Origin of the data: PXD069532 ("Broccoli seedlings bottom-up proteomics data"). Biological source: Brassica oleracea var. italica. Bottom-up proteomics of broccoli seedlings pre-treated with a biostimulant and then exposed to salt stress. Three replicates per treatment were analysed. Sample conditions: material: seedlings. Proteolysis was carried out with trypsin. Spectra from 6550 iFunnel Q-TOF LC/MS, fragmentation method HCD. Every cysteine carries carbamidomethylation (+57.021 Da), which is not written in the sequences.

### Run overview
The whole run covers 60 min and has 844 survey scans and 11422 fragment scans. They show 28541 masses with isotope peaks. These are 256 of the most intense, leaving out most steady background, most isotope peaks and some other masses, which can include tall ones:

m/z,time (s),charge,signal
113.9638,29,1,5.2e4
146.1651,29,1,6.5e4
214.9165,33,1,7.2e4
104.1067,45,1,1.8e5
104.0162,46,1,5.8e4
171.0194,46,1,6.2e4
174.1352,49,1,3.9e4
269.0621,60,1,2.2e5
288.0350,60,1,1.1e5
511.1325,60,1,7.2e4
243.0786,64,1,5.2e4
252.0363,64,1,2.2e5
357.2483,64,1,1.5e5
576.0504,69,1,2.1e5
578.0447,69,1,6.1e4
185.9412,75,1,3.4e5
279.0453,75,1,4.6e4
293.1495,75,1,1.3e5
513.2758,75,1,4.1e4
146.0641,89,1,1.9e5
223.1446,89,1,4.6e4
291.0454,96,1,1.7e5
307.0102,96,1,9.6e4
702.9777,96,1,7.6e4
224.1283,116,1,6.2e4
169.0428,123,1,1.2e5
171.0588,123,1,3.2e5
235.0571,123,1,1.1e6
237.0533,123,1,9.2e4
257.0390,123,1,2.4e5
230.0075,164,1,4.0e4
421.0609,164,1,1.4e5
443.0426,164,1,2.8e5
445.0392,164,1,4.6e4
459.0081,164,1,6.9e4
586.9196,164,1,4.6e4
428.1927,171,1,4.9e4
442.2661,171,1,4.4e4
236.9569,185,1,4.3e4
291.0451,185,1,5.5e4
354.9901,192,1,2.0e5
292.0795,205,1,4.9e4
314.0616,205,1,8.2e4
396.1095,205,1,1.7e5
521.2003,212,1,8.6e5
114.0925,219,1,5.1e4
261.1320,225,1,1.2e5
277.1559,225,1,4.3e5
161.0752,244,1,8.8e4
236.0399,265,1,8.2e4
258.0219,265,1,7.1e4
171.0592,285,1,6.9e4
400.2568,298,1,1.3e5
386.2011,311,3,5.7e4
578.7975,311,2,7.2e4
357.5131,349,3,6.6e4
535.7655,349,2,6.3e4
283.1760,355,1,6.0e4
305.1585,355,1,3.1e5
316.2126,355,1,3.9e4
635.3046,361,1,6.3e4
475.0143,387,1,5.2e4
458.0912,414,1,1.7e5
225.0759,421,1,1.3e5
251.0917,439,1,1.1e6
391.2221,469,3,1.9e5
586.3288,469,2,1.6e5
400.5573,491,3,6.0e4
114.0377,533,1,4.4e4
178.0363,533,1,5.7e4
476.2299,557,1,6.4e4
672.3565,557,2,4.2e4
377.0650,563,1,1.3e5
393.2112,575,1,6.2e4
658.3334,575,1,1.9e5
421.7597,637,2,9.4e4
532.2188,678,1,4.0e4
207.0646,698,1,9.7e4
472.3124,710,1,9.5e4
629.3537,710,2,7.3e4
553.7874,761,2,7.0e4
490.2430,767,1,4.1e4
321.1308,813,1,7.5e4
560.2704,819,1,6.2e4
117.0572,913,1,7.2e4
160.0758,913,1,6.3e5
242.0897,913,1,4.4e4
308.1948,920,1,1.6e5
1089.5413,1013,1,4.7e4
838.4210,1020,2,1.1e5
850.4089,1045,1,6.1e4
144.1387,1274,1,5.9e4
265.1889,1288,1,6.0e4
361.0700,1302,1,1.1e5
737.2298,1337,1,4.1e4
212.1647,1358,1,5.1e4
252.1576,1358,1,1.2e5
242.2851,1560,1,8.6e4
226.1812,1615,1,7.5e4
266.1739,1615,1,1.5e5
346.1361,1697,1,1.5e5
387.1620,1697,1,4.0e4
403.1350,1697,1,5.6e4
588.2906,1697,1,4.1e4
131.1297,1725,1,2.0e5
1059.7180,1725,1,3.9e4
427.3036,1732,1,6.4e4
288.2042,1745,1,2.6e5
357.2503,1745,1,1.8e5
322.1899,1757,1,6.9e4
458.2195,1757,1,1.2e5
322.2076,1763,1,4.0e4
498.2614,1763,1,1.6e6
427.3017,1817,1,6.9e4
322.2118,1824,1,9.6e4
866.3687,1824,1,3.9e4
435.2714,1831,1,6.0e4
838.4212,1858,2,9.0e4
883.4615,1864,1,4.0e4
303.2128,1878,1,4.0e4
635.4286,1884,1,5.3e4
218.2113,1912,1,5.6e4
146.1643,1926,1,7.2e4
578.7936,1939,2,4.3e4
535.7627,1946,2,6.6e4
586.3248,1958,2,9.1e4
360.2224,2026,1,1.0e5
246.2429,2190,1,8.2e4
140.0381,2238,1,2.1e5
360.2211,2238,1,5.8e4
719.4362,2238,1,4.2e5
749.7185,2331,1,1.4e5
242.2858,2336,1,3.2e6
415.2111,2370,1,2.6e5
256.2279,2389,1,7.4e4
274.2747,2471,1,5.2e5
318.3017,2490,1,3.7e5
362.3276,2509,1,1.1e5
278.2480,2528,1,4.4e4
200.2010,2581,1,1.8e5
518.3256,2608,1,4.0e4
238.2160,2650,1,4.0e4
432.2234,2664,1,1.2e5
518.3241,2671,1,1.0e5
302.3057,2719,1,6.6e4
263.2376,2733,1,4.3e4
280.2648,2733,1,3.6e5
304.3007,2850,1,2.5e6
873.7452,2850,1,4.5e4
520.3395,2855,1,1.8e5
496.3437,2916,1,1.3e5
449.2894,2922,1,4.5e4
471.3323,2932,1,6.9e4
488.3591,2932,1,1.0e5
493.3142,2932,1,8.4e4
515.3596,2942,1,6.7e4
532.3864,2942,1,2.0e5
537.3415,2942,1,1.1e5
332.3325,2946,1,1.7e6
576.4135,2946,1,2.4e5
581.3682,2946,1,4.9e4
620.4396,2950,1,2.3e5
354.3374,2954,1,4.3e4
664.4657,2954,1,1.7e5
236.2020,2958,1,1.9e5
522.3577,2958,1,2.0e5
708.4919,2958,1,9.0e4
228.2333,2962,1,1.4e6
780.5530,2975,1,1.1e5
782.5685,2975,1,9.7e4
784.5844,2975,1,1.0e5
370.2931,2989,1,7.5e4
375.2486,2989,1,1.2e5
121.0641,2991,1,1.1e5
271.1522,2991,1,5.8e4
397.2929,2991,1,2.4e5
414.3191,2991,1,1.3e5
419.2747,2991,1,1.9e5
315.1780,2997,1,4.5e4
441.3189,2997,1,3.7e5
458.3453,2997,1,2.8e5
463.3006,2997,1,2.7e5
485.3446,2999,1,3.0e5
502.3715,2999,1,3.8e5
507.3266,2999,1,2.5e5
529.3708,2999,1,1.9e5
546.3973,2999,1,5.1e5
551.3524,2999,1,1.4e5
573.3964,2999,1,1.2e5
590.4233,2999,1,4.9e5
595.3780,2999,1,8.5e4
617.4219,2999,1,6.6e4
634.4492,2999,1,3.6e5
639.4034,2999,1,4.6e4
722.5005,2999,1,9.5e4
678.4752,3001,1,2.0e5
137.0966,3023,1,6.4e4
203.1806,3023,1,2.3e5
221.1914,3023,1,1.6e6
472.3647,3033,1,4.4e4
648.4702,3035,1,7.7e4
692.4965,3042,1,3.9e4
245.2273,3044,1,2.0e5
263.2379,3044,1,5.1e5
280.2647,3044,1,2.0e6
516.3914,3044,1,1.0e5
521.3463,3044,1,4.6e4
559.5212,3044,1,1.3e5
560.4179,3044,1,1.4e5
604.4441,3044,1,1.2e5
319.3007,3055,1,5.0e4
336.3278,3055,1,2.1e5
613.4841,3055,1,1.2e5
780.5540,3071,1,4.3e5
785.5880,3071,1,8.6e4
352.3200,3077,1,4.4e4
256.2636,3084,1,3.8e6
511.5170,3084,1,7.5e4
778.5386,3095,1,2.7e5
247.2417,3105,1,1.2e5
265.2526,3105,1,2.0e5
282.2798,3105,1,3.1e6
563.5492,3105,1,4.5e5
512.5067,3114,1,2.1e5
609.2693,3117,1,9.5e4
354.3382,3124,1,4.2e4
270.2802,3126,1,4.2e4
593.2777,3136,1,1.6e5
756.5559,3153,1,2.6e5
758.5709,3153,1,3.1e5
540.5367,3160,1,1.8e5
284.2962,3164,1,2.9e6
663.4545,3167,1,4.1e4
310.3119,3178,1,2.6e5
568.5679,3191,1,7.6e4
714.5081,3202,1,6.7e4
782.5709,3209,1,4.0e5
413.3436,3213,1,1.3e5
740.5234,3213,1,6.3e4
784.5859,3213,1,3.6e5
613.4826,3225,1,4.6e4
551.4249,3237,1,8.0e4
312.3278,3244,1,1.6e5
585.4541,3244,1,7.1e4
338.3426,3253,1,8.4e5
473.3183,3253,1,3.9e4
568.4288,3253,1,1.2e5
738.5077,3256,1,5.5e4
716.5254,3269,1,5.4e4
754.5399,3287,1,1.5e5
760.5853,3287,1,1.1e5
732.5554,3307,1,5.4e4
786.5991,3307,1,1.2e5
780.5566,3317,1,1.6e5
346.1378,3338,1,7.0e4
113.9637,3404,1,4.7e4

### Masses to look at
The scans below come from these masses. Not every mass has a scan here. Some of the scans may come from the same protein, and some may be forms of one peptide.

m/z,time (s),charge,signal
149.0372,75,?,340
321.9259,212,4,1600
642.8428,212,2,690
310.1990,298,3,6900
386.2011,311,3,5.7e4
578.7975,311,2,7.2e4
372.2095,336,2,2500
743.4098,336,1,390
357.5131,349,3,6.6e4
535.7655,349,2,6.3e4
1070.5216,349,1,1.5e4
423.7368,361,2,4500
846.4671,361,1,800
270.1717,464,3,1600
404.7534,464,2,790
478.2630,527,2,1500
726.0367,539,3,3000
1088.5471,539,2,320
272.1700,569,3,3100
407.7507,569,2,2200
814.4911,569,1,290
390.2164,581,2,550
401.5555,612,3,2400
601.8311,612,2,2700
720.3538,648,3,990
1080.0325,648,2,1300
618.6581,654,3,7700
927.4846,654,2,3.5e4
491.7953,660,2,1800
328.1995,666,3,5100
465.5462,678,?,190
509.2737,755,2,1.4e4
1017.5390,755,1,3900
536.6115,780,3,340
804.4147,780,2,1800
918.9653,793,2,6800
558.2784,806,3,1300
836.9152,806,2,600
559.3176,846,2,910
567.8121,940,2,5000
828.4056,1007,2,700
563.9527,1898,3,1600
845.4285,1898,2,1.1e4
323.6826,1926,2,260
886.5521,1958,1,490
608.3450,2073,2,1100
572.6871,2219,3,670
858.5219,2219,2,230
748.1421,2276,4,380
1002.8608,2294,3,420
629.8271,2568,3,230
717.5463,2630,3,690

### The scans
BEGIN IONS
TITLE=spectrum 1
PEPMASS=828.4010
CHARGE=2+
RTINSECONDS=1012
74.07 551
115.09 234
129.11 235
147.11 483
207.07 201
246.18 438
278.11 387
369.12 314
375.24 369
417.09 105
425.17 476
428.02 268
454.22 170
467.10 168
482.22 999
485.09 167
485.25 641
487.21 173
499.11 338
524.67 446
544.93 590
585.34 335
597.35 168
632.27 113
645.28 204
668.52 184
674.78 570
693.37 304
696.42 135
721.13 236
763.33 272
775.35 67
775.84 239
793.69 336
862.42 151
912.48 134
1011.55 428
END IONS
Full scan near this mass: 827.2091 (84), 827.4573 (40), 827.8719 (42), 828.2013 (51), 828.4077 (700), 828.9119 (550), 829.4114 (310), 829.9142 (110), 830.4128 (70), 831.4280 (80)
Candidates, best first:
1. [Gln->pyro-Glu]-QCPLYVGHETLEVK (strong, 90%)
Source protein: Uncharacterized protein (BOLC9T55136H, A0A3P6DF70)
Matched peaks: 147.11 y1, 246.18 y2, 369.12 b3, 454.22 a4, 482.22 b4, 645.28 b5, 912.48 y8, 1011.55 y9

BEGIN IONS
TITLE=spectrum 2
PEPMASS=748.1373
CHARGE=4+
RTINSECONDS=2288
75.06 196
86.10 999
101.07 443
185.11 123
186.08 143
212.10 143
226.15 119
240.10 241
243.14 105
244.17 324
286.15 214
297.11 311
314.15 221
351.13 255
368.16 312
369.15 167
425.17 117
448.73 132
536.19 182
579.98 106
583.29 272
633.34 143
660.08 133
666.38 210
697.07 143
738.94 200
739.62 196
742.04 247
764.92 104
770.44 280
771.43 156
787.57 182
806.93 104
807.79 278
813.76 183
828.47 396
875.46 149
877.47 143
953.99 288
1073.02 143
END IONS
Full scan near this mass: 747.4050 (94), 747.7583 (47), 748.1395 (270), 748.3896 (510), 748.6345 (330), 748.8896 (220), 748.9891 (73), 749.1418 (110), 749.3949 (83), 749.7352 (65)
Candidates, best first:
1. [Gln->pyro-Glu]-QQQGQQGQQLQQVISRIYQTATHLPK (weak, 60%)
Source protein: Bifunctional inhibitor/plant lipid transfer protein/seed storage helical domain-containing protein (BOLC1T03708H, A0A3P6GAV5), if the peptide is right
Matched peaks: 86.10 L/I immonium, 240.10 b2, 244.17 y2, 351.13 b3-NH3, 368.16 b3, 666.38 y6, 770.44 y20+++

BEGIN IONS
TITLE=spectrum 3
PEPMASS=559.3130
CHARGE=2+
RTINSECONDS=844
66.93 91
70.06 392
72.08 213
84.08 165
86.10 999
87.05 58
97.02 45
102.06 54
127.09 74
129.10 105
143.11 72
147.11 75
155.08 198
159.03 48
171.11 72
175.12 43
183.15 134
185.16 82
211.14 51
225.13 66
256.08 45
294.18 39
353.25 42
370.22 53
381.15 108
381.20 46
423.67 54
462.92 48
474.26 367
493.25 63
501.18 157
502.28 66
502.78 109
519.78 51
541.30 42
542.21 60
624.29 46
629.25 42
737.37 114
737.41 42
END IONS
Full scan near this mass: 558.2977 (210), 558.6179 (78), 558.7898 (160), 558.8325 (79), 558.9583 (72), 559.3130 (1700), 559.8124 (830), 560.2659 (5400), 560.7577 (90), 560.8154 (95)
Candidates, best first:
1. IGPILNEYAK (very strong, 98%)
Source protein: Uncharacterized protein (BOLC5T34011H, A0A3P6FFK6)
Matched peaks: 70.06 P immonium, 84.08 K-NH3 immonium, 86.10 L/I immonium, 87.05 N immonium, 127.09 GP-CO internal, 129.10 y1-H2O, 143.11 a2, 147.11 y1, 155.08 GP internal, 171.11 b2, 183.15 PI-CO internal, 211.14 PI internal, 474.26 y8++, 502.78 y9++, 624.29 y5, 737.37 y6, 737.41 b7

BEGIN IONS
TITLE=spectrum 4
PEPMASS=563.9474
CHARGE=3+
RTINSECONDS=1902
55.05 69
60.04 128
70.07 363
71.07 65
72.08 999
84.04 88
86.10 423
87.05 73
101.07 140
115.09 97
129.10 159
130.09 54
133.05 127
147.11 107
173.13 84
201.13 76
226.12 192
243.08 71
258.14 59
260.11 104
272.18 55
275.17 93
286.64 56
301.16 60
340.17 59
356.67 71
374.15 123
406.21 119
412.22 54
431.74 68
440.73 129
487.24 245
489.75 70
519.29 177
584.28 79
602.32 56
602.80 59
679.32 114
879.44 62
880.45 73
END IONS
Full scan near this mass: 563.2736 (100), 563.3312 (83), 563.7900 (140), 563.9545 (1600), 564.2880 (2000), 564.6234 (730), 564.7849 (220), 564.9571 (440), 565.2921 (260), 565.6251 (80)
Candidates, best first:
1. VCNIPQVSICPFQK (very strong, 99%)
Source protein: a variant or close relative of Bifunctional inhibitor/plant lipid transfer protein/seed storage helical domain-containing protein (BOLC1T03708H, A0A3P6GAV5)
Matched peaks: 60.04 S immonium, 70.07 P immonium, 71.07 P immonium isotope, 72.08 V immonium, 84.04 Q-NH3 immonium, 86.10 L/I immonium, 87.05 N immonium, 101.07 Q immonium, 129.10 y1-H2O, 130.09 y1-NH3, 133.05 C(cam) immonium, 147.11 y1, 173.13 SI-CO internal, 201.13 SI internal, 226.12 PQ internal, 258.14 y2-NH3, 260.11 b2, 275.17 y2, 374.15 b3, 412.22 PQVS internal, 487.24 b4, 519.29 y4, 584.28 b5, 602.32 y10++, 679.32 y5, 879.44 y7, 880.45 b8-H2O

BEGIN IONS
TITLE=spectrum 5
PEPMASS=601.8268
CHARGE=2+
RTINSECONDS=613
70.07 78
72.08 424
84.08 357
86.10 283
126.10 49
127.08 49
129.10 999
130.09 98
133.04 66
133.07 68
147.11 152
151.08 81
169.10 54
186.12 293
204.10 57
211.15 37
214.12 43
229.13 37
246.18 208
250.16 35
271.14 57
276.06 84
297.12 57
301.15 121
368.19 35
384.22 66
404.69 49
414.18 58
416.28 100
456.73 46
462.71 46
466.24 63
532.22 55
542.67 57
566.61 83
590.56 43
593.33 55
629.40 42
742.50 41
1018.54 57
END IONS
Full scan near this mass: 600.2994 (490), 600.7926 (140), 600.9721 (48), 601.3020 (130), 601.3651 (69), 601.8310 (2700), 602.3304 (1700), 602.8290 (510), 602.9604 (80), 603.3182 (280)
Candidates, best first:
1. GKDCINVGIVK (very strong, 99%)
Source protein: Uncharacterized protein (BOLC9T55136H, A0A3P6DF70)
Matched peaks: 72.08 V immonium, 84.08 K-NH3 immonium, 86.10 L/I immonium, 129.10 y1-H2O, 130.09 y1-NH3, 133.04 C(cam) immonium, 147.11 y1, 169.10 b2-NH3, 186.12 b2, 246.18 y2, 271.14 NVG internal, 301.15 b3, 416.28 y4, 593.33 prec-NH3++, 629.40 y6

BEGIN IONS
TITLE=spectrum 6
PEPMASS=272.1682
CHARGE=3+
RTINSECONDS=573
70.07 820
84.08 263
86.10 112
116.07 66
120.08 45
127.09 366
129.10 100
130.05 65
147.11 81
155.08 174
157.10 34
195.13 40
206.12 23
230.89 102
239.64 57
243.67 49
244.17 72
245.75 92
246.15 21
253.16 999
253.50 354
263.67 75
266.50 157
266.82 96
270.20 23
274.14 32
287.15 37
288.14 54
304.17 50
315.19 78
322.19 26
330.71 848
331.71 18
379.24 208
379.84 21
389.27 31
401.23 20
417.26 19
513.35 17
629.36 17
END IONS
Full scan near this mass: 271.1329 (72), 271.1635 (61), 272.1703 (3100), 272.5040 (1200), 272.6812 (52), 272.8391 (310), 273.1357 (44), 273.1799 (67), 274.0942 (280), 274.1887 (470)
Candidates, best first:
1. GPFRIPK (strong, 90%)
Source protein: Bifunctional inhibitor/plant lipid transfer protein/seed storage helical domain-containing protein (BOLC1T03708H, A0A3P6GAV5)
Matched peaks: 70.07 P immonium, 84.08 K-NH3 immonium, 86.10 L/I immonium, 127.09 a2, 129.10 y1-H2O, 147.11 y1, 155.08 b2, 244.17 y2, 253.16 y6+++, 266.50 prec-NH3+++, 330.71 y5++, 379.24 y6++, 401.23 PFR internal, 417.26 FRI internal, 513.35 y4

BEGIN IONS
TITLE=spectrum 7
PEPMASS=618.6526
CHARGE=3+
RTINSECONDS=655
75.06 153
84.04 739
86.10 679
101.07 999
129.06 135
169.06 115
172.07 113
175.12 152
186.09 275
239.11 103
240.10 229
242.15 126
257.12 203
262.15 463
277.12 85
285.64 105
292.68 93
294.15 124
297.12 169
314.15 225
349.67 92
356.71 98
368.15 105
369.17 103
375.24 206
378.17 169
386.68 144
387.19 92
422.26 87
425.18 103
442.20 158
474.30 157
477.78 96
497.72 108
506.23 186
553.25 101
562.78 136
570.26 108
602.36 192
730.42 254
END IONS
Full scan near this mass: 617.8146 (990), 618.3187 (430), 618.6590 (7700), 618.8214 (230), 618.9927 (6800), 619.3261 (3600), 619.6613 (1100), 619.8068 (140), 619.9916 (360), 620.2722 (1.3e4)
Candidates, best first:
1. QQQGQQGQQLQQVISR (very strong, 99%)
Source protein: Bifunctional inhibitor/plant lipid transfer protein/seed storage helical domain-containing protein (BOLC1T03708H, A0A3P6GAV5)
Matched peaks: 84.04 Q-NH3 immonium, 86.10 L/I immonium, 101.07 a1, 175.12 y1, 186.09 QG internal, 239.11 b2-H2O, 240.10 b2-NH3, 242.15 QL internal, 257.12 b2, 262.15 y2, 292.68 y5-H2O++, 314.15 QQG internal, 356.71 y6-H2O++, 368.15 b3-NH3, 375.24 y3, 422.26 y7++, 425.18 b4-NH3, 442.20 b4, 474.30 y4, 477.78 y8-NH3++, 553.25 b5-NH3, 570.26 b5, 602.36 y5, 730.42 y6

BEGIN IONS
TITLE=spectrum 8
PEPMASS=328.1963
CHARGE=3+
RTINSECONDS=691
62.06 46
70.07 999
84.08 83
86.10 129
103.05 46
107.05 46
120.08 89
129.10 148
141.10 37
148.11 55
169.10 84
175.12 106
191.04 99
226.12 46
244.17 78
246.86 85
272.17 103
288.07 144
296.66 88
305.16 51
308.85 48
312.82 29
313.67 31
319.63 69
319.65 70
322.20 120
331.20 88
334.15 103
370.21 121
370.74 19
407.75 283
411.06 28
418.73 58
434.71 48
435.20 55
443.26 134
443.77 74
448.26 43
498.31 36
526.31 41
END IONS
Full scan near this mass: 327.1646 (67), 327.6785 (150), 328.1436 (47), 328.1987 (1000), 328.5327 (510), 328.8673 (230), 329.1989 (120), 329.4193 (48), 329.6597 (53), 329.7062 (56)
Candidates, best first:
1. PAGPFRIPK (strong, 90%)
Source protein: Bifunctional inhibitor/plant lipid transfer protein/seed storage helical domain-containing protein (BOLC1T03708H, A0A3P6GAV5)
Matched peaks: 70.07 P immonium, 84.08 K-NH3 immonium, 86.10 L/I immonium, 120.08 F immonium, 129.10 y1-H2O, 226.12 b3, 244.17 y2, 272.17 y7+++, 305.16 b4-H2O, 313.67 b6++, 322.20 prec-H2O+++, 370.21 b7++, 407.75 y7++, 443.26 y8++

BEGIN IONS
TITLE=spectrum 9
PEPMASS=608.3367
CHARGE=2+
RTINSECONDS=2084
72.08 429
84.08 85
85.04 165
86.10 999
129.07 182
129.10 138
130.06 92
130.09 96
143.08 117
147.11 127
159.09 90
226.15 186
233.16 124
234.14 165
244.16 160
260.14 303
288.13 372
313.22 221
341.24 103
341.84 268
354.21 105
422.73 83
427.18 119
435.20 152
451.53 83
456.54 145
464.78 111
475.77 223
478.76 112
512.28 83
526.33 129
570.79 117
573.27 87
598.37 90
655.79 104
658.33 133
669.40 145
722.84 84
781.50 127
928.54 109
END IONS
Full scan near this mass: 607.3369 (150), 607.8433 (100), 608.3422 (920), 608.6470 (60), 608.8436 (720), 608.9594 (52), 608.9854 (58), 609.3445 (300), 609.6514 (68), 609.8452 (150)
Candidates, best first:
1. TWFIAAGPKPK (weak, 50%)
Source protein: Uncharacterized protein (BOLC9T55136H, A0A3P6DF70), if the peptide is right
Matched peaks: 86.10 L/I immonium, 129.10 y1-H2O, 130.09 y1-NH3, 147.11 y1, 159.09 W immonium, 226.15 y2-H2O, 244.16 y2, 260.14 a2, 288.13 b2, 435.20 b3, 464.78 y9++, 526.33 y5, 781.50 y8, 928.54 y9

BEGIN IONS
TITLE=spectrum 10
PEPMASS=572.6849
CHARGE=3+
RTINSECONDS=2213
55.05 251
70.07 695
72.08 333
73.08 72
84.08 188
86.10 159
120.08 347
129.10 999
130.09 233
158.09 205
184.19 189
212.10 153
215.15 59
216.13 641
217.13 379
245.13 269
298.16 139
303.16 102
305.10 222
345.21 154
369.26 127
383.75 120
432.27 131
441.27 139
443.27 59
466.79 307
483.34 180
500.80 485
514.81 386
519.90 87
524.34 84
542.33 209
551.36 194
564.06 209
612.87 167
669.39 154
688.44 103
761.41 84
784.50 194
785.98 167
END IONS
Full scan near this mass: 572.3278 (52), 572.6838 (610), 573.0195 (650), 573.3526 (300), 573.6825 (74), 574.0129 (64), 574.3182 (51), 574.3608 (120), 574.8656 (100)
Candidates, best first:
1. RLVLSSKPFPVVFVK (strong, 90%)
Source protein: Uncharacterized protein (BOLC9T55136H, A0A3P6DF70)
Matched peaks: 70.07 P immonium, 72.08 V immonium, 86.10 L/I immonium, 129.10 y1-H2O, 130.09 y1-NH3, 369.26 b3, 383.75 b7-H2O++, 432.27 b8-H2O++, 441.27 b8++, 466.79 y8++, 514.81 b9++, 542.33 PVVFV internal, 551.36 b5-H2O, 612.87 b11++, 688.44 y6, 784.50 b7

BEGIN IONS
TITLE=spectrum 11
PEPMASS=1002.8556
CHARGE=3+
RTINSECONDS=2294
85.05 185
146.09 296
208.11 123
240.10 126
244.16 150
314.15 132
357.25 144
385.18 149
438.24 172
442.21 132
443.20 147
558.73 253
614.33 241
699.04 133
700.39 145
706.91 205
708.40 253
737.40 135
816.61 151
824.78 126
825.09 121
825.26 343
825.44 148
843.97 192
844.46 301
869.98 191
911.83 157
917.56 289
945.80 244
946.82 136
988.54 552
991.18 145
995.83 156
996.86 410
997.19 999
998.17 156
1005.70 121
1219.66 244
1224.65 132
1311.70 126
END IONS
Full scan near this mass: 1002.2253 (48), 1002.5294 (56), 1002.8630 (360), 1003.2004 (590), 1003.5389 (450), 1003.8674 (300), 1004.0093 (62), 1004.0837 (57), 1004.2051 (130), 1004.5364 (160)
Candidates, best first:
1. QQQGQQGQQLQQVISRIYQTATHLPK (weak, 60%)
Source protein: Bifunctional inhibitor/plant lipid transfer protein/seed storage helical domain-containing protein (BOLC1T03708H, A0A3P6GAV5), if the peptide is right
Matched peaks: 240.10 b2-NH3, 244.16 y2, 357.25 y3, 385.18 b3, 442.21 b4, 996.86 prec-H2O+++, 997.19 prec-NH3+++, 1311.70 y23++

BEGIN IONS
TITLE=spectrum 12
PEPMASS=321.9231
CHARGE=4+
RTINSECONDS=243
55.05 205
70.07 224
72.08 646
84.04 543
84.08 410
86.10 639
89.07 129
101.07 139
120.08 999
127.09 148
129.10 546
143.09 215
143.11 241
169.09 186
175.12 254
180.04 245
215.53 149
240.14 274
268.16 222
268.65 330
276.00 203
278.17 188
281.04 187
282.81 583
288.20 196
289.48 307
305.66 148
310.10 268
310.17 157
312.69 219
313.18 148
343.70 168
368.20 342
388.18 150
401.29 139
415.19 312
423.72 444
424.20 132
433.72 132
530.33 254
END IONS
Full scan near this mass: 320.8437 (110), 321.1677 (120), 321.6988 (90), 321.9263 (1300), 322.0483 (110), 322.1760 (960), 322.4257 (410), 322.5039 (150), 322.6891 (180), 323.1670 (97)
Candidates, best first:
1. KEFQQAQHLR (weak, 60%)
Source protein: Bifunctional inhibitor/plant lipid transfer protein/seed storage helical domain-containing protein (BOLC1T03708H, A0A3P6GAV5), if the peptide is right
Matched peaks: 84.04 E-H2O immonium, 86.10 L/I immonium, 120.08 F immonium, 175.12 y1, 240.14 b2-H2O, 268.65 y4-NH3++, 312.69 y5++, 368.20 y6-NH3++, 388.18 b3-NH3

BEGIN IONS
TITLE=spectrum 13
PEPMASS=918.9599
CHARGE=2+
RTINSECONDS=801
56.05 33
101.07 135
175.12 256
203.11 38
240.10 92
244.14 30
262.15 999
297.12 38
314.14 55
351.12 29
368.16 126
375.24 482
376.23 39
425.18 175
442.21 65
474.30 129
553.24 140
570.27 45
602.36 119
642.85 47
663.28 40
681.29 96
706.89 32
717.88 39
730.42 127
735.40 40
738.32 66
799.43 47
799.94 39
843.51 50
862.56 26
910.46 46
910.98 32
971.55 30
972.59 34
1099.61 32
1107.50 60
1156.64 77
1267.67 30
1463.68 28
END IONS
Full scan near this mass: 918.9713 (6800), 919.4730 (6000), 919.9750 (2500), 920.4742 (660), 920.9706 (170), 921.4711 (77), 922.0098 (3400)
Relative to scan 7, the neutral mass is about 17.03 Da lighter. Shared peaks include that scan's y1, y2, y3, y4, y5 and y6. Moved by the same mass: scan 7's b2 to 240.10, b4 to 425.18, b5 to 553.24.
Candidates, best first:
1. [Gln->pyro-Glu]-QQQGQQGQQLQQVISR (very strong, 99%)
Source protein: Bifunctional inhibitor/plant lipid transfer protein/seed storage helical domain-containing protein (BOLC1T03708H, A0A3P6GAV5)
Matched peaks: 101.07 Q immonium, 175.12 y1, 240.10 b2, 244.14 y2-H2O, 262.15 y2, 314.14 QQG internal, 368.16 b3, 375.24 y3, 425.18 b4, 442.21 QQGQ internal, 474.30 y4, 553.24 b5, 602.36 y5, 642.85 y11++, 663.28 b6-H2O, 681.29 b6, 706.89 y12++, 730.42 y6, 735.40 y13++, 738.32 b7, 799.43 y14++, 843.51 y7, 910.46 prec-NH3++, 971.55 y8, 1099.61 y9, 1156.64 y10, 1267.67 y11-NH3

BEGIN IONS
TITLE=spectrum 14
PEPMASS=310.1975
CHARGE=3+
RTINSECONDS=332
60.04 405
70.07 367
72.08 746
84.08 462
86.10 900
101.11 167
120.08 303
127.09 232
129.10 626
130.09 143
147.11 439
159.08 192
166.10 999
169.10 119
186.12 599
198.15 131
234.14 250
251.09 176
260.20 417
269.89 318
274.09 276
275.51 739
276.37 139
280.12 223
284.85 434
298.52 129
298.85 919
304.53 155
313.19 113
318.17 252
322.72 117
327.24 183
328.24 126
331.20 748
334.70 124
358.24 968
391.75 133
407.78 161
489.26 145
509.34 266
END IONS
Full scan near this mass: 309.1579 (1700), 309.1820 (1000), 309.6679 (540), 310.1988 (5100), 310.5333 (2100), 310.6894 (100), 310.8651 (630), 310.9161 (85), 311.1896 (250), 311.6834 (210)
Candidates, best first:
1. KVVISAPSK (very strong, 98%)
Source protein: Glyceraldehyde-3-phosphate dehydrogenase (BOLC1T05761H, A0A3P6GAF7)
Matched peaks: 60.04 S immonium, 70.07 P immonium, 72.08 V immonium, 84.08 K-NH3 immonium, 86.10 L/I immonium, 101.11 a1, 129.10 y1-H2O, 130.09 y1-NH3, 147.11 y1, 166.10 y3++, 234.14 y2, 313.19 y3-H2O, 327.24 b3, 331.20 y3, 489.26 y5, 509.34 b5-H2O

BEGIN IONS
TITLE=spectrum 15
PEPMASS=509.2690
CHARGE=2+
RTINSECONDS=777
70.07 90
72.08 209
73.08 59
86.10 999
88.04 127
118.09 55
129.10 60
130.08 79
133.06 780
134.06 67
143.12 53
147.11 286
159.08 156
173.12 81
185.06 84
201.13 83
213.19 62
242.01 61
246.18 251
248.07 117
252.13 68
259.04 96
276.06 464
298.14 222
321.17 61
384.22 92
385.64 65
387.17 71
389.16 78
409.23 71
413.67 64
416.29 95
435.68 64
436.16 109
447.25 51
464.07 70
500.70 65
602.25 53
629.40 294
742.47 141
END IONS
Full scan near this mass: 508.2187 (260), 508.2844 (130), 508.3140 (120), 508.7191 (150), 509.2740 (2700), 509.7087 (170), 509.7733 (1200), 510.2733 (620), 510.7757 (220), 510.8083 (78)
Against scan 5, this peptide measures about 185.12 Da lighter. The peaks in common include scan 5's y1, y2 and y6.
Candidates, best first:
1. DCINVGIVK (very strong, 98%)
Source protein: Uncharacterized protein (BOLC9T55136H, A0A3P6DF70)
Matched peaks: 72.08 V immonium, 86.10 L/I immonium, 88.04 a1, 130.08 y1-NH3, 147.11 y1, 246.18 y2, 248.07 a2, 276.06 b2, 384.22 INVG internal, 416.29 y4, 602.25 b5, 629.40 y6, 742.47 y7

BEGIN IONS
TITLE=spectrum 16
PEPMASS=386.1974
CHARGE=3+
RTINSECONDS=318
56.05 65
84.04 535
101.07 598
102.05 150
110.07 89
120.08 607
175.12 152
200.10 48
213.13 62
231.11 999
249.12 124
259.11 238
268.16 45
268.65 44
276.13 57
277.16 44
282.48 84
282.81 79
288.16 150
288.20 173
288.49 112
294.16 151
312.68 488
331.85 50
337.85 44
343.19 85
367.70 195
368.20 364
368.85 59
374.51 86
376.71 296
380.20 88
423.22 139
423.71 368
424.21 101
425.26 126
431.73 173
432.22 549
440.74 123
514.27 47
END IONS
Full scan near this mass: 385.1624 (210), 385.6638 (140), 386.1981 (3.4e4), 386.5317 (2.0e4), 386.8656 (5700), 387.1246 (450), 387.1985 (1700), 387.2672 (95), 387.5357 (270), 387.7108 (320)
Candidates, best first:
1. EFQQAQHLR (very strong, 99%)
Source protein: Bifunctional inhibitor/plant lipid transfer protein/seed storage helical domain-containing protein (BOLC1T03708H, A0A3P6GAV5)
Matched peaks: 84.04 E-H2O immonium, 101.07 Q immonium, 102.05 a1, 110.07 H immonium, 120.08 F immonium, 175.12 y1, 200.10 QA internal, 213.13 y3++, 249.12 a2, 259.11 b2-H2O, 268.65 y4-NH3++, 277.16 y4++, 288.20 y2, 294.16 y7+++, 312.68 y5++, 368.20 y6-NH3++, 376.71 y6++, 380.20 prec-H2O+++, 425.26 y3, 432.22 y7-NH3++, 440.74 y7++, 514.27 y8++

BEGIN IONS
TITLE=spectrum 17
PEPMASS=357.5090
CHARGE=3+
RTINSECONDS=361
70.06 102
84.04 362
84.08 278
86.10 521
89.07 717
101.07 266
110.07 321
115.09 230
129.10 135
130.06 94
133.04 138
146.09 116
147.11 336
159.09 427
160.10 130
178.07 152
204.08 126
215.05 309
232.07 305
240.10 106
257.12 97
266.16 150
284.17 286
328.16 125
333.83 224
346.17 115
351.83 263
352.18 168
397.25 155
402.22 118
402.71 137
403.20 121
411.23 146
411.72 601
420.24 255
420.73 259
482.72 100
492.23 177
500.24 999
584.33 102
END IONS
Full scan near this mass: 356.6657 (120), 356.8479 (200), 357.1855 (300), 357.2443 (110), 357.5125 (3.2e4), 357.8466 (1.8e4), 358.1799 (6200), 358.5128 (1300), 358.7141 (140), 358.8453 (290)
Candidates, best first:
1. ACQQWLHK (very strong, 98%)
Source protein: Bifunctional inhibitor/plant lipid transfer protein/seed storage helical domain-containing protein (BOLC1T03708H, A0A3P6GAV5)
Matched peaks: 84.04 Q-NH3 immonium, 84.08 K-NH3 immonium, 86.10 L/I immonium, 101.07 Q immonium, 110.07 H immonium, 129.10 y1-H2O, 133.04 C(cam) immonium, 147.11 y1, 159.09 W immonium, 160.10 W immonium isotope, 204.08 a2, 232.07 b2, 257.12 QQ internal, 266.16 y2-H2O, 284.17 y2, 333.83 y7+++, 351.83 prec-NH3+++, 397.25 y3, 411.72 y6-NH3++, 500.24 y7++

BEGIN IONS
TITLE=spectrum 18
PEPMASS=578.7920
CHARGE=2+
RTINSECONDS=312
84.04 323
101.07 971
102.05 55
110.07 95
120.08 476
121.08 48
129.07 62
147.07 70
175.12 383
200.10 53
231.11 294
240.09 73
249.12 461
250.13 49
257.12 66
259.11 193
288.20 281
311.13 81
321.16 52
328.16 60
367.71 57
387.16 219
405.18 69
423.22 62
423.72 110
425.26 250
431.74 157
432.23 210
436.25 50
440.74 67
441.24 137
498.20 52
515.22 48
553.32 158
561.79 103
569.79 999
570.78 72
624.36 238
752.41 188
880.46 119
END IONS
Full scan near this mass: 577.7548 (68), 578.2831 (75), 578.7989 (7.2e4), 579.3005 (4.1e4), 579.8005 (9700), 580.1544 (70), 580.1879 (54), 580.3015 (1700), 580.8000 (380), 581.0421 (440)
Same neutral mass as scan 16, at another charge and at about the same time. Recurring here: scan 16's y1, y2, y3 and y7++.
Candidates, best first:
1. EFQQAQHLR (very strong, 99%)
Source protein: Bifunctional inhibitor/plant lipid transfer protein/seed storage helical domain-containing protein (BOLC1T03708H, A0A3P6GAV5)
Matched peaks: 84.04 E-H2O immonium, 101.07 Q immonium, 102.05 a1, 110.07 H immonium, 120.08 F immonium, 175.12 y1, 249.12 a2, 257.12 QQ internal, 259.11 b2-H2O, 288.20 y2, 328.16 QQA internal, 387.16 b3-H2O, 405.18 b3, 425.26 y3, 432.23 y7-NH3++, 440.74 y7++, 515.22 b4-H2O, 553.32 y4, 569.79 prec-H2O++, 624.36 y5, 752.41 y6, 880.46 y7

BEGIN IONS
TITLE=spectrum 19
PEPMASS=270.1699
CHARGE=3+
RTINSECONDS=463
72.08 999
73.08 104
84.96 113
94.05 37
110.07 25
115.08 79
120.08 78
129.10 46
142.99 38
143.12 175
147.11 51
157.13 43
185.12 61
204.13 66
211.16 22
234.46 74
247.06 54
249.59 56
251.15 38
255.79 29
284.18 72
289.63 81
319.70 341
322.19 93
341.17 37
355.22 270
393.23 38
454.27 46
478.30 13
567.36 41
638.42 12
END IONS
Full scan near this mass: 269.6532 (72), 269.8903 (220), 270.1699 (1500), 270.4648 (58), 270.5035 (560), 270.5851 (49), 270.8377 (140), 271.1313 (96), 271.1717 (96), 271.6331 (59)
Candidates, best first:
1. VAALHLGK (very strong, 99%)
Source protein: Adenosylhomocysteinase (BOLC8T47600H, A0A3P6G433)
Matched peaks: 72.08 V immonium, 73.08 V immonium isotope, 110.07 H immonium, 143.12 a2, 147.11 y1, 204.13 y2, 251.15 LH internal, 284.18 y5++, 319.70 y6++, 322.19 ALH internal, 355.22 y7++, 454.27 y4, 567.36 y5

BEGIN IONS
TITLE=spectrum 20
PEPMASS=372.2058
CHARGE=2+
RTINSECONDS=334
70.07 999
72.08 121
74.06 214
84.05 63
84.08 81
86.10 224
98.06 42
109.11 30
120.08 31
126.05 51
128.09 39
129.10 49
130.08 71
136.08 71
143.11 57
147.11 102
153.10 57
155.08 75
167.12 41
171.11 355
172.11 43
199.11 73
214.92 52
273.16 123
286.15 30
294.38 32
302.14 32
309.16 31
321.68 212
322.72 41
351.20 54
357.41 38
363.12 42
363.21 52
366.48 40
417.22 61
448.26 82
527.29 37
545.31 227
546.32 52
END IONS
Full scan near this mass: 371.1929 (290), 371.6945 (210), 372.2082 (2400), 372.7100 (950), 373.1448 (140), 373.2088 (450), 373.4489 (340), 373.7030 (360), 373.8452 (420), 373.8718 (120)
Candidates, best first:
1. TPPPGFK (very strong, 98%)
Source protein: Hydrophobic seed protein domain-containing protein (BOLC3T17497H, A0A3P6AWC6)
Matched peaks: 70.07 P immonium, 74.06 a1, 84.08 K-NH3 immonium, 120.08 F immonium, 129.10 y1-H2O, 130.08 y1-NH3, 147.11 y1, 155.08 PG internal, 171.11 a2, 199.11 b2, 273.16 y5++, 321.68 y6++, 351.20 y3, 448.26 y4, 545.31 y5

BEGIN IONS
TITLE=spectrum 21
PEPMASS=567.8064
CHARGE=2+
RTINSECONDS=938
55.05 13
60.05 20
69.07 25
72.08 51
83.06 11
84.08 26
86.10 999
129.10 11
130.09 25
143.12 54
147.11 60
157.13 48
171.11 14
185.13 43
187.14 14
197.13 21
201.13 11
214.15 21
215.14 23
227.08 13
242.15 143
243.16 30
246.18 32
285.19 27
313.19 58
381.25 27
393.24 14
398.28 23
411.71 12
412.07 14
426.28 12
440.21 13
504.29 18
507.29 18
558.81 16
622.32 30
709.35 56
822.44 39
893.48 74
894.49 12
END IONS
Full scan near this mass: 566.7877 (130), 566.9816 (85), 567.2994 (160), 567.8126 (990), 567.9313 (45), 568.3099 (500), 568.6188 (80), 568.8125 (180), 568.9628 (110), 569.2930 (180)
Candidates, best first:
1. AGIALSDNFVK (very strong, 99%)
Source protein: Glyceraldehyde-3-phosphate dehydrogenase (BOLC1T05761H, A0A3P6GAF7)
Matched peaks: 72.08 V immonium, 84.08 K-NH3 immonium, 86.10 L/I immonium, 129.10 y1-H2O, 130.09 y1-NH3, 147.11 y1, 157.13 IA-CO internal, 171.11 GI internal, 185.13 IA internal, 214.15 a3, 242.15 b3, 246.18 y2, 313.19 b4, 393.24 y3, 411.71 y7++, 426.28 b5, 507.29 y4, 558.81 prec-H2O++, 622.32 y5, 709.35 y6, 822.44 y7, 893.48 y8

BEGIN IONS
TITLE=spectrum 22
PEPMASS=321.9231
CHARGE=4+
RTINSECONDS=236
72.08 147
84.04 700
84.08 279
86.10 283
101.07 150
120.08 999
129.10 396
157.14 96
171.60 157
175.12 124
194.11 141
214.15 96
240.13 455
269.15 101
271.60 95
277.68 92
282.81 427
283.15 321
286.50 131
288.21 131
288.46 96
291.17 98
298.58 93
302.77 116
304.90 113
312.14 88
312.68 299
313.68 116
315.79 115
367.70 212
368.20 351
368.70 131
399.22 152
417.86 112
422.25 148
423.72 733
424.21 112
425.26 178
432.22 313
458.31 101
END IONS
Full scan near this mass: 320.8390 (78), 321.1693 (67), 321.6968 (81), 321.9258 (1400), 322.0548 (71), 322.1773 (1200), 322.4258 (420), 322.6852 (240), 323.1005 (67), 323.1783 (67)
Relative to scan 16, this peptide measures about 128.09 Da heavier. Shared peaks include that scan's y1, y3 and y5++.
Candidates, best first:
1. KEFQQAQHLR (strong, 90%)
Source protein: Bifunctional inhibitor/plant lipid transfer protein/seed storage helical domain-containing protein (BOLC1T03708H, A0A3P6GAV5)
Matched peaks: 84.04 E-H2O immonium, 84.08 K-NH3 immonium, 86.10 L/I immonium, 101.07 Q immonium, 120.08 F immonium, 175.12 y1, 240.13 b2-H2O, 312.68 y5++, 368.20 y6-NH3++, 425.26 y3, 432.22 y7-NH3++

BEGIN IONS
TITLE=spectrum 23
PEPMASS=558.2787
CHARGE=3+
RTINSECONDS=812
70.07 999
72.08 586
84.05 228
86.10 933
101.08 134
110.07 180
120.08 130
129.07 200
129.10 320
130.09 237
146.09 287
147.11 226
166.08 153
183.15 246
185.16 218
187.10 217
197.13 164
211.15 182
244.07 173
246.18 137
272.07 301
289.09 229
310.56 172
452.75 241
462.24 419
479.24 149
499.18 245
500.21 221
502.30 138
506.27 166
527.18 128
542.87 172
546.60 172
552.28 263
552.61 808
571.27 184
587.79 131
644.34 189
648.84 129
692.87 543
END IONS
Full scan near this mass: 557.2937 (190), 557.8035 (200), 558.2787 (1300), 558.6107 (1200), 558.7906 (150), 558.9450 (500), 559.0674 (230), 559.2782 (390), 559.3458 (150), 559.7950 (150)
Candidates, best first:
1. QCPLYVGHETLEVK (strong, 90%)
Source protein: Uncharacterized protein (BOLC9T55136H, A0A3P6DF70)
Matched peaks: 70.07 P immonium, 72.08 V immonium, 86.10 L/I immonium, 110.07 H immonium, 129.10 y1-H2O, 130.09 y1-NH3, 246.18 y2, 272.07 b2-NH3, 289.09 b2, 506.27 y9++, 644.34 y11++, 692.87 y12++

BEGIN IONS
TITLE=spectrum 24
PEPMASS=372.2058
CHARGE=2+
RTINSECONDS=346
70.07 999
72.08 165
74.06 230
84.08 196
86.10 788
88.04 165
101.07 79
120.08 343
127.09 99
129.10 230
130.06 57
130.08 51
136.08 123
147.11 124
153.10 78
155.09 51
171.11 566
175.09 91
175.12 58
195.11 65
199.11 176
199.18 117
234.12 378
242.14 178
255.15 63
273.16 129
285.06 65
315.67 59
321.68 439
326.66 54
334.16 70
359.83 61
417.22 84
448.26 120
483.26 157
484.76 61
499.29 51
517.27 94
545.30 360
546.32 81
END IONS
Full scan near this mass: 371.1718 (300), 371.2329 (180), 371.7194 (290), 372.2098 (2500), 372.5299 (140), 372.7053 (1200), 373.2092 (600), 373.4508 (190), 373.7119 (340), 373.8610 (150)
Same precursor as scan 20 and at about the same time. Recurring here: scan 20's b2, y1, y5, y5++ and y6++.
Candidates, best first:
1. TPPPGFK (strong, 95%)
Source protein: Hydrophobic seed protein domain-containing protein (BOLC3T17497H, A0A3P6AWC6)
Matched peaks: 70.07 P immonium, 74.06 a1, 84.08 K-NH3 immonium, 120.08 F immonium, 129.10 y1-H2O, 130.08 y1-NH3, 147.11 y1, 171.11 a2, 195.11 PP internal, 199.11 b2, 273.16 y5++, 321.68 y6++, 545.30 y5

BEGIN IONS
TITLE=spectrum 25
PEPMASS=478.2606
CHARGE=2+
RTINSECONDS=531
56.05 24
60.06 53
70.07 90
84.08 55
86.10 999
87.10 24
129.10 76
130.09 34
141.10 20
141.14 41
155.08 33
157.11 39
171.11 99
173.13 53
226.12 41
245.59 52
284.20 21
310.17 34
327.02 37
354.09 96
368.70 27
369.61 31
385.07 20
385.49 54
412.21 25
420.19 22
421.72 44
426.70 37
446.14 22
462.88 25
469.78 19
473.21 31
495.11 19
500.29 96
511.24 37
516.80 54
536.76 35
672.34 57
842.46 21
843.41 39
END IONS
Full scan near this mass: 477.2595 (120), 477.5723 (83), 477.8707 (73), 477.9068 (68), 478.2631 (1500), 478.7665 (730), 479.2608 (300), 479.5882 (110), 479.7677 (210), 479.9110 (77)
Candidates, best first:
1. IGLGDPAANK (strong, 90%)
Source protein: Bifunctional inhibitor/plant lipid transfer protein/seed storage helical domain-containing protein (BOLC9T54109H, A0A3P6DQ04)
Matched peaks: 70.07 P immonium, 84.08 K-NH3 immonium, 86.10 L/I immonium, 129.10 y1-H2O, 171.11 b2, 284.20 b3, 421.72 y9++, 500.29 y5, 672.34 y7

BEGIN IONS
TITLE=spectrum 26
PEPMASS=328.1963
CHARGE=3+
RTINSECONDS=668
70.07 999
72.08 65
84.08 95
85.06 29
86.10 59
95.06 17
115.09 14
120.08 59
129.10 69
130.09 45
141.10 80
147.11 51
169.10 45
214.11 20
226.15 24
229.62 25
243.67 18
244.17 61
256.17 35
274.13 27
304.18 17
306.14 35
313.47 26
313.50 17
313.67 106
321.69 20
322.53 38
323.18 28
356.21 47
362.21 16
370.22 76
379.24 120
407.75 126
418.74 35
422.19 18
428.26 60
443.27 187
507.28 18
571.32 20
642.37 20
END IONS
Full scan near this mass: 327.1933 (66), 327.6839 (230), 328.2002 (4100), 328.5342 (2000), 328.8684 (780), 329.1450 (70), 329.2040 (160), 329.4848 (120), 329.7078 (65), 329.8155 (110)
Same precursor as scan 8 and at about the same time. Recurring here: that scan's b6++, b7++, y2, y7++ and y8++.
Candidates, best first:
1. PAGPFRIPK (very strong, 99%)
Source protein: Bifunctional inhibitor/plant lipid transfer protein/seed storage helical domain-containing protein (BOLC1T03708H, A0A3P6GAV5)
Matched peaks: 70.07 P immonium, 84.08 K-NH3 immonium, 86.10 L/I immonium, 120.08 F immonium, 129.10 y1-H2O, 130.09 y1-NH3, 141.10 a2, 147.11 y1, 169.10 b2, 226.15 y2-H2O, 244.17 y2, 304.18 FR internal, 313.67 b6++, 322.53 prec-NH3+++, 370.22 b7++, 379.24 y6++, 407.75 y7++, 418.74 b8++, 443.27 y8++

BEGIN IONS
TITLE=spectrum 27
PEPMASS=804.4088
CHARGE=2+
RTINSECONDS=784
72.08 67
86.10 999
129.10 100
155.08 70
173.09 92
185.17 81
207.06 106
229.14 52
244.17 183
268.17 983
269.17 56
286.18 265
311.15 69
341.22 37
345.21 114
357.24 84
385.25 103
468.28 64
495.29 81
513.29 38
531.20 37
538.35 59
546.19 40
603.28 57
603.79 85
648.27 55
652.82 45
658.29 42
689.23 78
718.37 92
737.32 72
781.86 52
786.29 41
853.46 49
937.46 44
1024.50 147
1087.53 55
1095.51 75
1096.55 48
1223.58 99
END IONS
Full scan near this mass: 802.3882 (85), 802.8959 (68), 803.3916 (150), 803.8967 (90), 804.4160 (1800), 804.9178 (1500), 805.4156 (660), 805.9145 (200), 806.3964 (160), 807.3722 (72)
Candidates, best first:
1. ATIVQASTVYNDTPK (very strong, 99%)
Source protein: nitrilase (BOLC2T06793H, A0A3P6CLD7)
Matched peaks: 72.08 V immonium, 86.10 L/I immonium, 129.10 y1-H2O, 155.08 b2-H2O, 173.09 b2, 244.17 y2, 268.17 b3-H2O, 286.18 b3, 345.21 y3, 385.25 b4, 495.29 b5-H2O, 603.79 y11-NH3++, 652.82 y12-H2O++, 718.37 y13++, 937.46 y8, 1024.50 y9, 1095.51 y10, 1223.58 y11

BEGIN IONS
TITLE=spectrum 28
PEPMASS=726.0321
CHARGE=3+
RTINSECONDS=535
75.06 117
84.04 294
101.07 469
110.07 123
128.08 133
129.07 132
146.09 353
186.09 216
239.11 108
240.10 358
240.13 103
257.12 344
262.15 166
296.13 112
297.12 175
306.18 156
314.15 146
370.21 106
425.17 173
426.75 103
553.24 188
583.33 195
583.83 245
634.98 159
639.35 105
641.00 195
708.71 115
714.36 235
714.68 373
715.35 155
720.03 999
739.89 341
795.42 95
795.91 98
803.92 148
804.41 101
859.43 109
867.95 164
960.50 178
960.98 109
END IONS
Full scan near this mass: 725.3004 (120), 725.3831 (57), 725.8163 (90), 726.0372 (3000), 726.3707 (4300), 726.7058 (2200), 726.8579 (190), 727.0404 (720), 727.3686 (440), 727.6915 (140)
Candidates, best first:
1. QQGQQQGQQGQQLQHVISR (very strong, 99%)
Source protein: a variant or close relative of Bifunctional inhibitor/plant lipid transfer protein/seed storage helical domain-containing protein (BOLC1T03708H, A0A3P6GAV5)
Matched peaks: 84.04 Q-NH3 immonium, 101.07 a1, 110.07 H immonium, 186.09 QG internal, 239.11 b2-H2O, 240.10 b2-NH3, 257.12 b2, 262.15 y2, 296.13 b3-H2O, 297.12 b3-NH3, 306.18 y5++, 314.15 b3, 370.21 y6++, 425.17 b4-NH3, 426.75 y7++, 553.24 b5-NH3, 583.33 y10++, 583.83 y10++ isotope, 720.03 prec-H2O+++, 739.89 y13++, 795.42 y14-NH3++, 803.92 y14++, 859.43 y15-NH3++, 867.95 y15++, 960.50 y17++

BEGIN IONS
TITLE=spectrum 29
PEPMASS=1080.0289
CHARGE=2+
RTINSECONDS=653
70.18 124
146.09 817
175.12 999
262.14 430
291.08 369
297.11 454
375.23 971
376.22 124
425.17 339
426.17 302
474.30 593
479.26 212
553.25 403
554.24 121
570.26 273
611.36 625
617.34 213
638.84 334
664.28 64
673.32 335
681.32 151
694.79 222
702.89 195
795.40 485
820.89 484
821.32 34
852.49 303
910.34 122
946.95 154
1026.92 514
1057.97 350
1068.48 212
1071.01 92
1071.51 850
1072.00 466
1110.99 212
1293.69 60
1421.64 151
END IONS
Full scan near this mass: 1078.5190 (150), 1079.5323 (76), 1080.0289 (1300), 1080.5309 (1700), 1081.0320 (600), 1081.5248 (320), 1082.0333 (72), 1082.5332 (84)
Candidates, best first:
1. [Gln->pyro-Glu]-QQGQQQGQQGQQLQHVISR (strong, 90%)
Source protein: a variant or close relative of Bifunctional inhibitor/plant lipid transfer protein/seed storage helical domain-containing protein (BOLC1T03708H, A0A3P6GAV5)
Matched peaks: 175.12 y1, 297.11 b3, 375.23 y3, 425.17 b4, 474.30 y4, 611.36 y5, 638.84 y11-NH3++, 795.40 y14-NH3++, 852.49 y7, 1071.01 prec-H2O++, 1071.51 prec-NH3++, 1293.69 y11

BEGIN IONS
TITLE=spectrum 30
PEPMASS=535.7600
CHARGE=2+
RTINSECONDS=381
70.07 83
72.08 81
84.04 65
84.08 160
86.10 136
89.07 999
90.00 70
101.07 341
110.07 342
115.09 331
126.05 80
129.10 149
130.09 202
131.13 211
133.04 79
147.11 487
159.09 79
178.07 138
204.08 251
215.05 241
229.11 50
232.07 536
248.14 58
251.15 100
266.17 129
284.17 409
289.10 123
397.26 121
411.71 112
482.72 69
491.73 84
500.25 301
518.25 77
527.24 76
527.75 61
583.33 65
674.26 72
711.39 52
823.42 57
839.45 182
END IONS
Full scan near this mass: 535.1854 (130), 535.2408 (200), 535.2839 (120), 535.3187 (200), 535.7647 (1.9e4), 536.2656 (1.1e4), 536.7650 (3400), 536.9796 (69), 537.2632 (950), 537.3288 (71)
Same neutral mass as scan 17, at another charge and at about the same time. The peaks in common include scan 17's b2, y1, y2, y3 and y7++.
Candidates, best first:
1. ACQQWLHK (very strong, 99%)
Source protein: Bifunctional inhibitor/plant lipid transfer protein/seed storage helical domain-containing protein (BOLC1T03708H, A0A3P6GAV5)
Matched peaks: 84.04 Q-NH3 immonium, 84.08 K-NH3 immonium, 86.10 L/I immonium, 101.07 Q immonium, 110.07 H immonium, 129.10 y1-H2O, 130.09 y1-NH3, 133.04 C(cam) immonium, 147.11 y1, 159.09 W immonium, 204.08 a2, 232.07 b2, 251.15 LH internal, 284.17 y2, 397.26 y3, 411.71 y6-NH3++, 491.73 y7-NH3++, 500.25 y7++, 527.24 prec-NH3++, 583.33 y4, 674.26 b5, 711.39 y5, 839.45 y6

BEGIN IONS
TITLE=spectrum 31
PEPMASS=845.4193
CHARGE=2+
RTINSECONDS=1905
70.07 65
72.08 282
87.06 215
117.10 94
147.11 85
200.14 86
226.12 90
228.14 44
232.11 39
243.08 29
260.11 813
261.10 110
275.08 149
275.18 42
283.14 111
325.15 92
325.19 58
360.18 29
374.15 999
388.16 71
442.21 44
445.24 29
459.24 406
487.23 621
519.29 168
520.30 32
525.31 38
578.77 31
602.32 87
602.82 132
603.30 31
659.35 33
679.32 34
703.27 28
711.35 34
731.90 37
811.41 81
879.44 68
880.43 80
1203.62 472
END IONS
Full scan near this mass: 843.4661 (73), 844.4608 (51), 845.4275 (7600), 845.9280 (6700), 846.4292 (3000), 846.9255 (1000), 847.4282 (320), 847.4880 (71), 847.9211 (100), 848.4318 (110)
Same neutral mass as scan 4, in a different charge state and at about the same time. The peaks in common include scan 4's b2, b3, b4, y1, y4, y5, y7 and y10++.
Candidates, best first:
1. VCNIPQVSICPFQK (very strong, 99%)
Source protein: a variant or close relative of Bifunctional inhibitor/plant lipid transfer protein/seed storage helical domain-containing protein (BOLC1T03708H, A0A3P6GAV5)
Matched peaks: 70.07 P immonium, 72.08 V immonium, 87.06 N immonium, 147.11 y1, 226.12 PQ internal, 260.11 b2, 275.08 CN internal, 325.19 NIP internal, 374.15 b3, 388.16 CNI internal, 459.24 a4, 487.23 b4, 519.29 y4, 602.32 y10++, 679.32 y5, 811.41 b7, 879.44 y7, 880.43 b8-H2O, 1203.62 y10

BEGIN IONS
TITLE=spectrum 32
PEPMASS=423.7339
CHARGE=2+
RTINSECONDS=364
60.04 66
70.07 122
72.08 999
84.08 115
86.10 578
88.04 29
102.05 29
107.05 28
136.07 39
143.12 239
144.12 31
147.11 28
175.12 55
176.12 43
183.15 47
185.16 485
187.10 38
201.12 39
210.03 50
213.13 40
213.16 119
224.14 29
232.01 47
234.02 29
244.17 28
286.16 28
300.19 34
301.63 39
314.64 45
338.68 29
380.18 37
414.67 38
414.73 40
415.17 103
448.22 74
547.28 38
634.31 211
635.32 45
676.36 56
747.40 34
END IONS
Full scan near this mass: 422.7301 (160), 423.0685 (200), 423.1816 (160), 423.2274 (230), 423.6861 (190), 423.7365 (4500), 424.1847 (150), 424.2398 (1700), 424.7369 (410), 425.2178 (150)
Candidates, best first:
1. VLSVSGER (strong, 95%)
Source protein: HSP22 (HSP22, G1EIM7)
Matched peaks: 60.04 S immonium, 72.08 V immonium, 86.10 L/I immonium, 102.05 E immonium, 175.12 y1, 185.16 a2, 213.16 b2, 300.19 b3, 414.73 prec-H2O++, 448.22 y4, 547.28 y5, 634.31 y6, 747.40 y7

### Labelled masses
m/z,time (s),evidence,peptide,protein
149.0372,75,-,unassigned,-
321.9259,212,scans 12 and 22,KEFQQAQHLR,Bifunctional inhibitor/plant lipid transfer protein/seed storage helical domain-containing protein (A0A3P6GAV5)
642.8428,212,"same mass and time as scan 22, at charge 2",KEFQQAQHLR,Bifunctional inhibitor/plant lipid transfer protein/seed storage helical domain-containing protein (A0A3P6GAV5)
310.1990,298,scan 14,KVVISAPSK,Glyceraldehyde-3-phosphate dehydrogenase (A0A3P6GAF7)
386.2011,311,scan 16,EFQQAQHLR,Bifunctional inhibitor/plant lipid transfer protein/seed storage helical domain-containing protein (A0A3P6GAV5)
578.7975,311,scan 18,EFQQAQHLR,Bifunctional inhibitor/plant lipid transfer protein/seed storage helical domain-containing protein (A0A3P6GAV5)
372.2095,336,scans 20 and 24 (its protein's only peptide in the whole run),TPPPGFK,Hydrophobic seed protein domain-containing protein (A0A3P6AWC6) (rests on one peptide)
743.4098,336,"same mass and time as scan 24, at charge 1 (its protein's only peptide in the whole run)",TPPPGFK,Hydrophobic seed protein domain-containing protein (A0A3P6AWC6) (rests on one peptide)
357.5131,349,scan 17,ACQQWLHK,Bifunctional inhibitor/plant lipid transfer protein/seed storage helical domain-containing protein (A0A3P6GAV5)
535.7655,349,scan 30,ACQQWLHK,Bifunctional inhibitor/plant lipid transfer protein/seed storage helical domain-containing protein (A0A3P6GAV5)
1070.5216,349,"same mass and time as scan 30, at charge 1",ACQQWLHK,Bifunctional inhibitor/plant lipid transfer protein/seed storage helical domain-containing protein (A0A3P6GAV5)
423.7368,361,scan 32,VLSVSGER,HSP22
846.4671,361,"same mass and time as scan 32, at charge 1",VLSVSGER,HSP22
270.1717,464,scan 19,VAALHLGK,Adenosylhomocysteinase (A0A3P6G433)
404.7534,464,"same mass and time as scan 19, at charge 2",VAALHLGK,Adenosylhomocysteinase (A0A3P6G433)
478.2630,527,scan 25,IGLGDPAANK,Bifunctional inhibitor/plant lipid transfer protein/seed storage helical domain-containing protein (A0A3P6DQ04)
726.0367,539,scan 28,QQGQQQGQQGQQLQHVISR,a variant or close relative of Bifunctional inhibitor/plant lipid transfer protein/seed storage helical domain-containing protein (A0A3P6GAV5)
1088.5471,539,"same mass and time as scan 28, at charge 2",QQGQQQGQQGQQLQHVISR,a variant or close relative of Bifunctional inhibitor/plant lipid transfer protein/seed storage helical domain-containing protein (A0A3P6GAV5)
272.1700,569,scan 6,GPFRIPK,Bifunctional inhibitor/plant lipid transfer protein/seed storage helical domain-containing protein (A0A3P6GAV5)
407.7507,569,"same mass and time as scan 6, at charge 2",GPFRIPK,Bifunctional inhibitor/plant lipid transfer protein/seed storage helical domain-containing protein (A0A3P6GAV5)
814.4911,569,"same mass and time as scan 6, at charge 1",GPFRIPK,Bifunctional inhibitor/plant lipid transfer protein/seed storage helical domain-containing protein (A0A3P6GAV5)
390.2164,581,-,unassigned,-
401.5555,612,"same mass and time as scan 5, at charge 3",GKDCINVGIVK,Uncharacterized protein (A0A3P6DF70)
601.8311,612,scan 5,GKDCINVGIVK,Uncharacterized protein (A0A3P6DF70)
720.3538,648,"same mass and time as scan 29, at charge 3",[Gln->pyro-Glu]-QQGQQQGQQGQQLQHVISR,a variant or close relative of Bifunctional inhibitor/plant lipid transfer protein/seed storage helical domain-containing protein (A0A3P6GAV5)
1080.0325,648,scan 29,[Gln->pyro-Glu]-QQGQQQGQQGQQLQHVISR,a variant or close relative of Bifunctional inhibitor/plant lipid transfer protein/seed storage helical domain-containing protein (A0A3P6GAV5)
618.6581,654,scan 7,QQQGQQGQQLQQVISR,Bifunctional inhibitor/plant lipid transfer protein/seed storage helical domain-containing protein (A0A3P6GAV5)
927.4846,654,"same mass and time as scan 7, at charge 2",QQQGQQGQQLQQVISR,Bifunctional inhibitor/plant lipid transfer protein/seed storage helical domain-containing protein (A0A3P6GAV5)
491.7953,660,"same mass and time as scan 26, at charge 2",PAGPFRIPK,Bifunctional inhibitor/plant lipid transfer protein/seed storage helical domain-containing protein (A0A3P6GAV5)
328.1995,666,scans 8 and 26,PAGPFRIPK,Bifunctional inhibitor/plant lipid transfer protein/seed storage helical domain-containing protein (A0A3P6GAV5)
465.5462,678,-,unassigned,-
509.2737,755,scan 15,DCINVGIVK,Uncharacterized protein (A0A3P6DF70)
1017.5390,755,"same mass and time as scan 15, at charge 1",DCINVGIVK,Uncharacterized protein (A0A3P6DF70)
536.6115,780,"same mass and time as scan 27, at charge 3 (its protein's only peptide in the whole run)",ATIVQASTVYNDTPK,nitrilase (A0A3P6CLD7) (rests on one peptide)
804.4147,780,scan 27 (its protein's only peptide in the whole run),ATIVQASTVYNDTPK,nitrilase (A0A3P6CLD7) (rests on one peptide)
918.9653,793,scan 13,[Gln->pyro-Glu]-QQQGQQGQQLQQVISR,Bifunctional inhibitor/plant lipid transfer protein/seed storage helical domain-containing protein (A0A3P6GAV5)
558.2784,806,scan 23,QCPLYVGHETLEVK,Uncharacterized protein (A0A3P6DF70)
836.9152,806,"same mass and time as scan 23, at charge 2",QCPLYVGHETLEVK,Uncharacterized protein (A0A3P6DF70)
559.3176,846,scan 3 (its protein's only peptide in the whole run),IGPILNEYAK,Uncharacterized protein (A0A3P6FFK6) (rests on one peptide)
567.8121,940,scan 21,AGIALSDNFVK,Glyceraldehyde-3-phosphate dehydrogenase (A0A3P6GAF7)
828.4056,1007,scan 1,[Gln->pyro-Glu]-QCPLYVGHETLEVK,Uncharacterized protein (A0A3P6DF70)
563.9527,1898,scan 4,VCNIPQVSICPFQK,a variant or close relative of Bifunctional inhibitor/plant lipid transfer protein/seed storage helical domain-containing protein (A0A3P6GAV5)
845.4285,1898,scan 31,VCNIPQVSICPFQK,a variant or close relative of Bifunctional inhibitor/plant lipid transfer protein/seed storage helical domain-containing protein (A0A3P6GAV5)
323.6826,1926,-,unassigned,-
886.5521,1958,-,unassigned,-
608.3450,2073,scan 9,TWFIAAGPKPK (uncertain),"Uncharacterized protein (A0A3P6DF70), if the peptide is right"
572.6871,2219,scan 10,RLVLSSKPFPVVFVK,Uncharacterized protein (A0A3P6DF70)
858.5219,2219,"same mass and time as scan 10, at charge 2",RLVLSSKPFPVVFVK,Uncharacterized protein (A0A3P6DF70)
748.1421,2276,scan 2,[Gln->pyro-Glu]-QQQGQQGQQLQQVISRIYQTATHLPK (uncertain),"Bifunctional inhibitor/plant lipid transfer protein/seed storage helical domain-containing protein (A0A3P6GAV5), if the peptide is right"
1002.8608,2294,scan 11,QQQGQQGQQLQQVISRIYQTATHLPK (uncertain),"Bifunctional inhibitor/plant lipid transfer protein/seed storage helical domain-containing protein (A0A3P6GAV5), if the peptide is right"
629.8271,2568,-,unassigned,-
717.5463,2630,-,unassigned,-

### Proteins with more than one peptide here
- Scans 1, 5, 10, 15 and 23: 4 peptides of Uncharacterized protein (BOLC9T55136H, A0A3P6DF70). These scans cover residues 60-73, 164-174 and 181-195 of its 197 residues. Scan 9 may belong here too.
- Scans 4, 6, 7, 8, 13, 16, 17, 18, 22, 26, 28, 29, 30 and 31: 8 peptides of Bifunctional inhibitor/plant lipid transfer protein/seed storage helical domain-containing protein (BOLC1T03708H, A0A3P6GAV5) or of its close relatives. Scans 2, 11 and 12 may belong here too.
- Scans 14 and 21: 2 peptides of Glyceraldehyde-3-phosphate dehydrogenase (BOLC1T05761H, A0A3P6GAF7). These scans cover residues 204-212 and 385-395 of its 420 residues.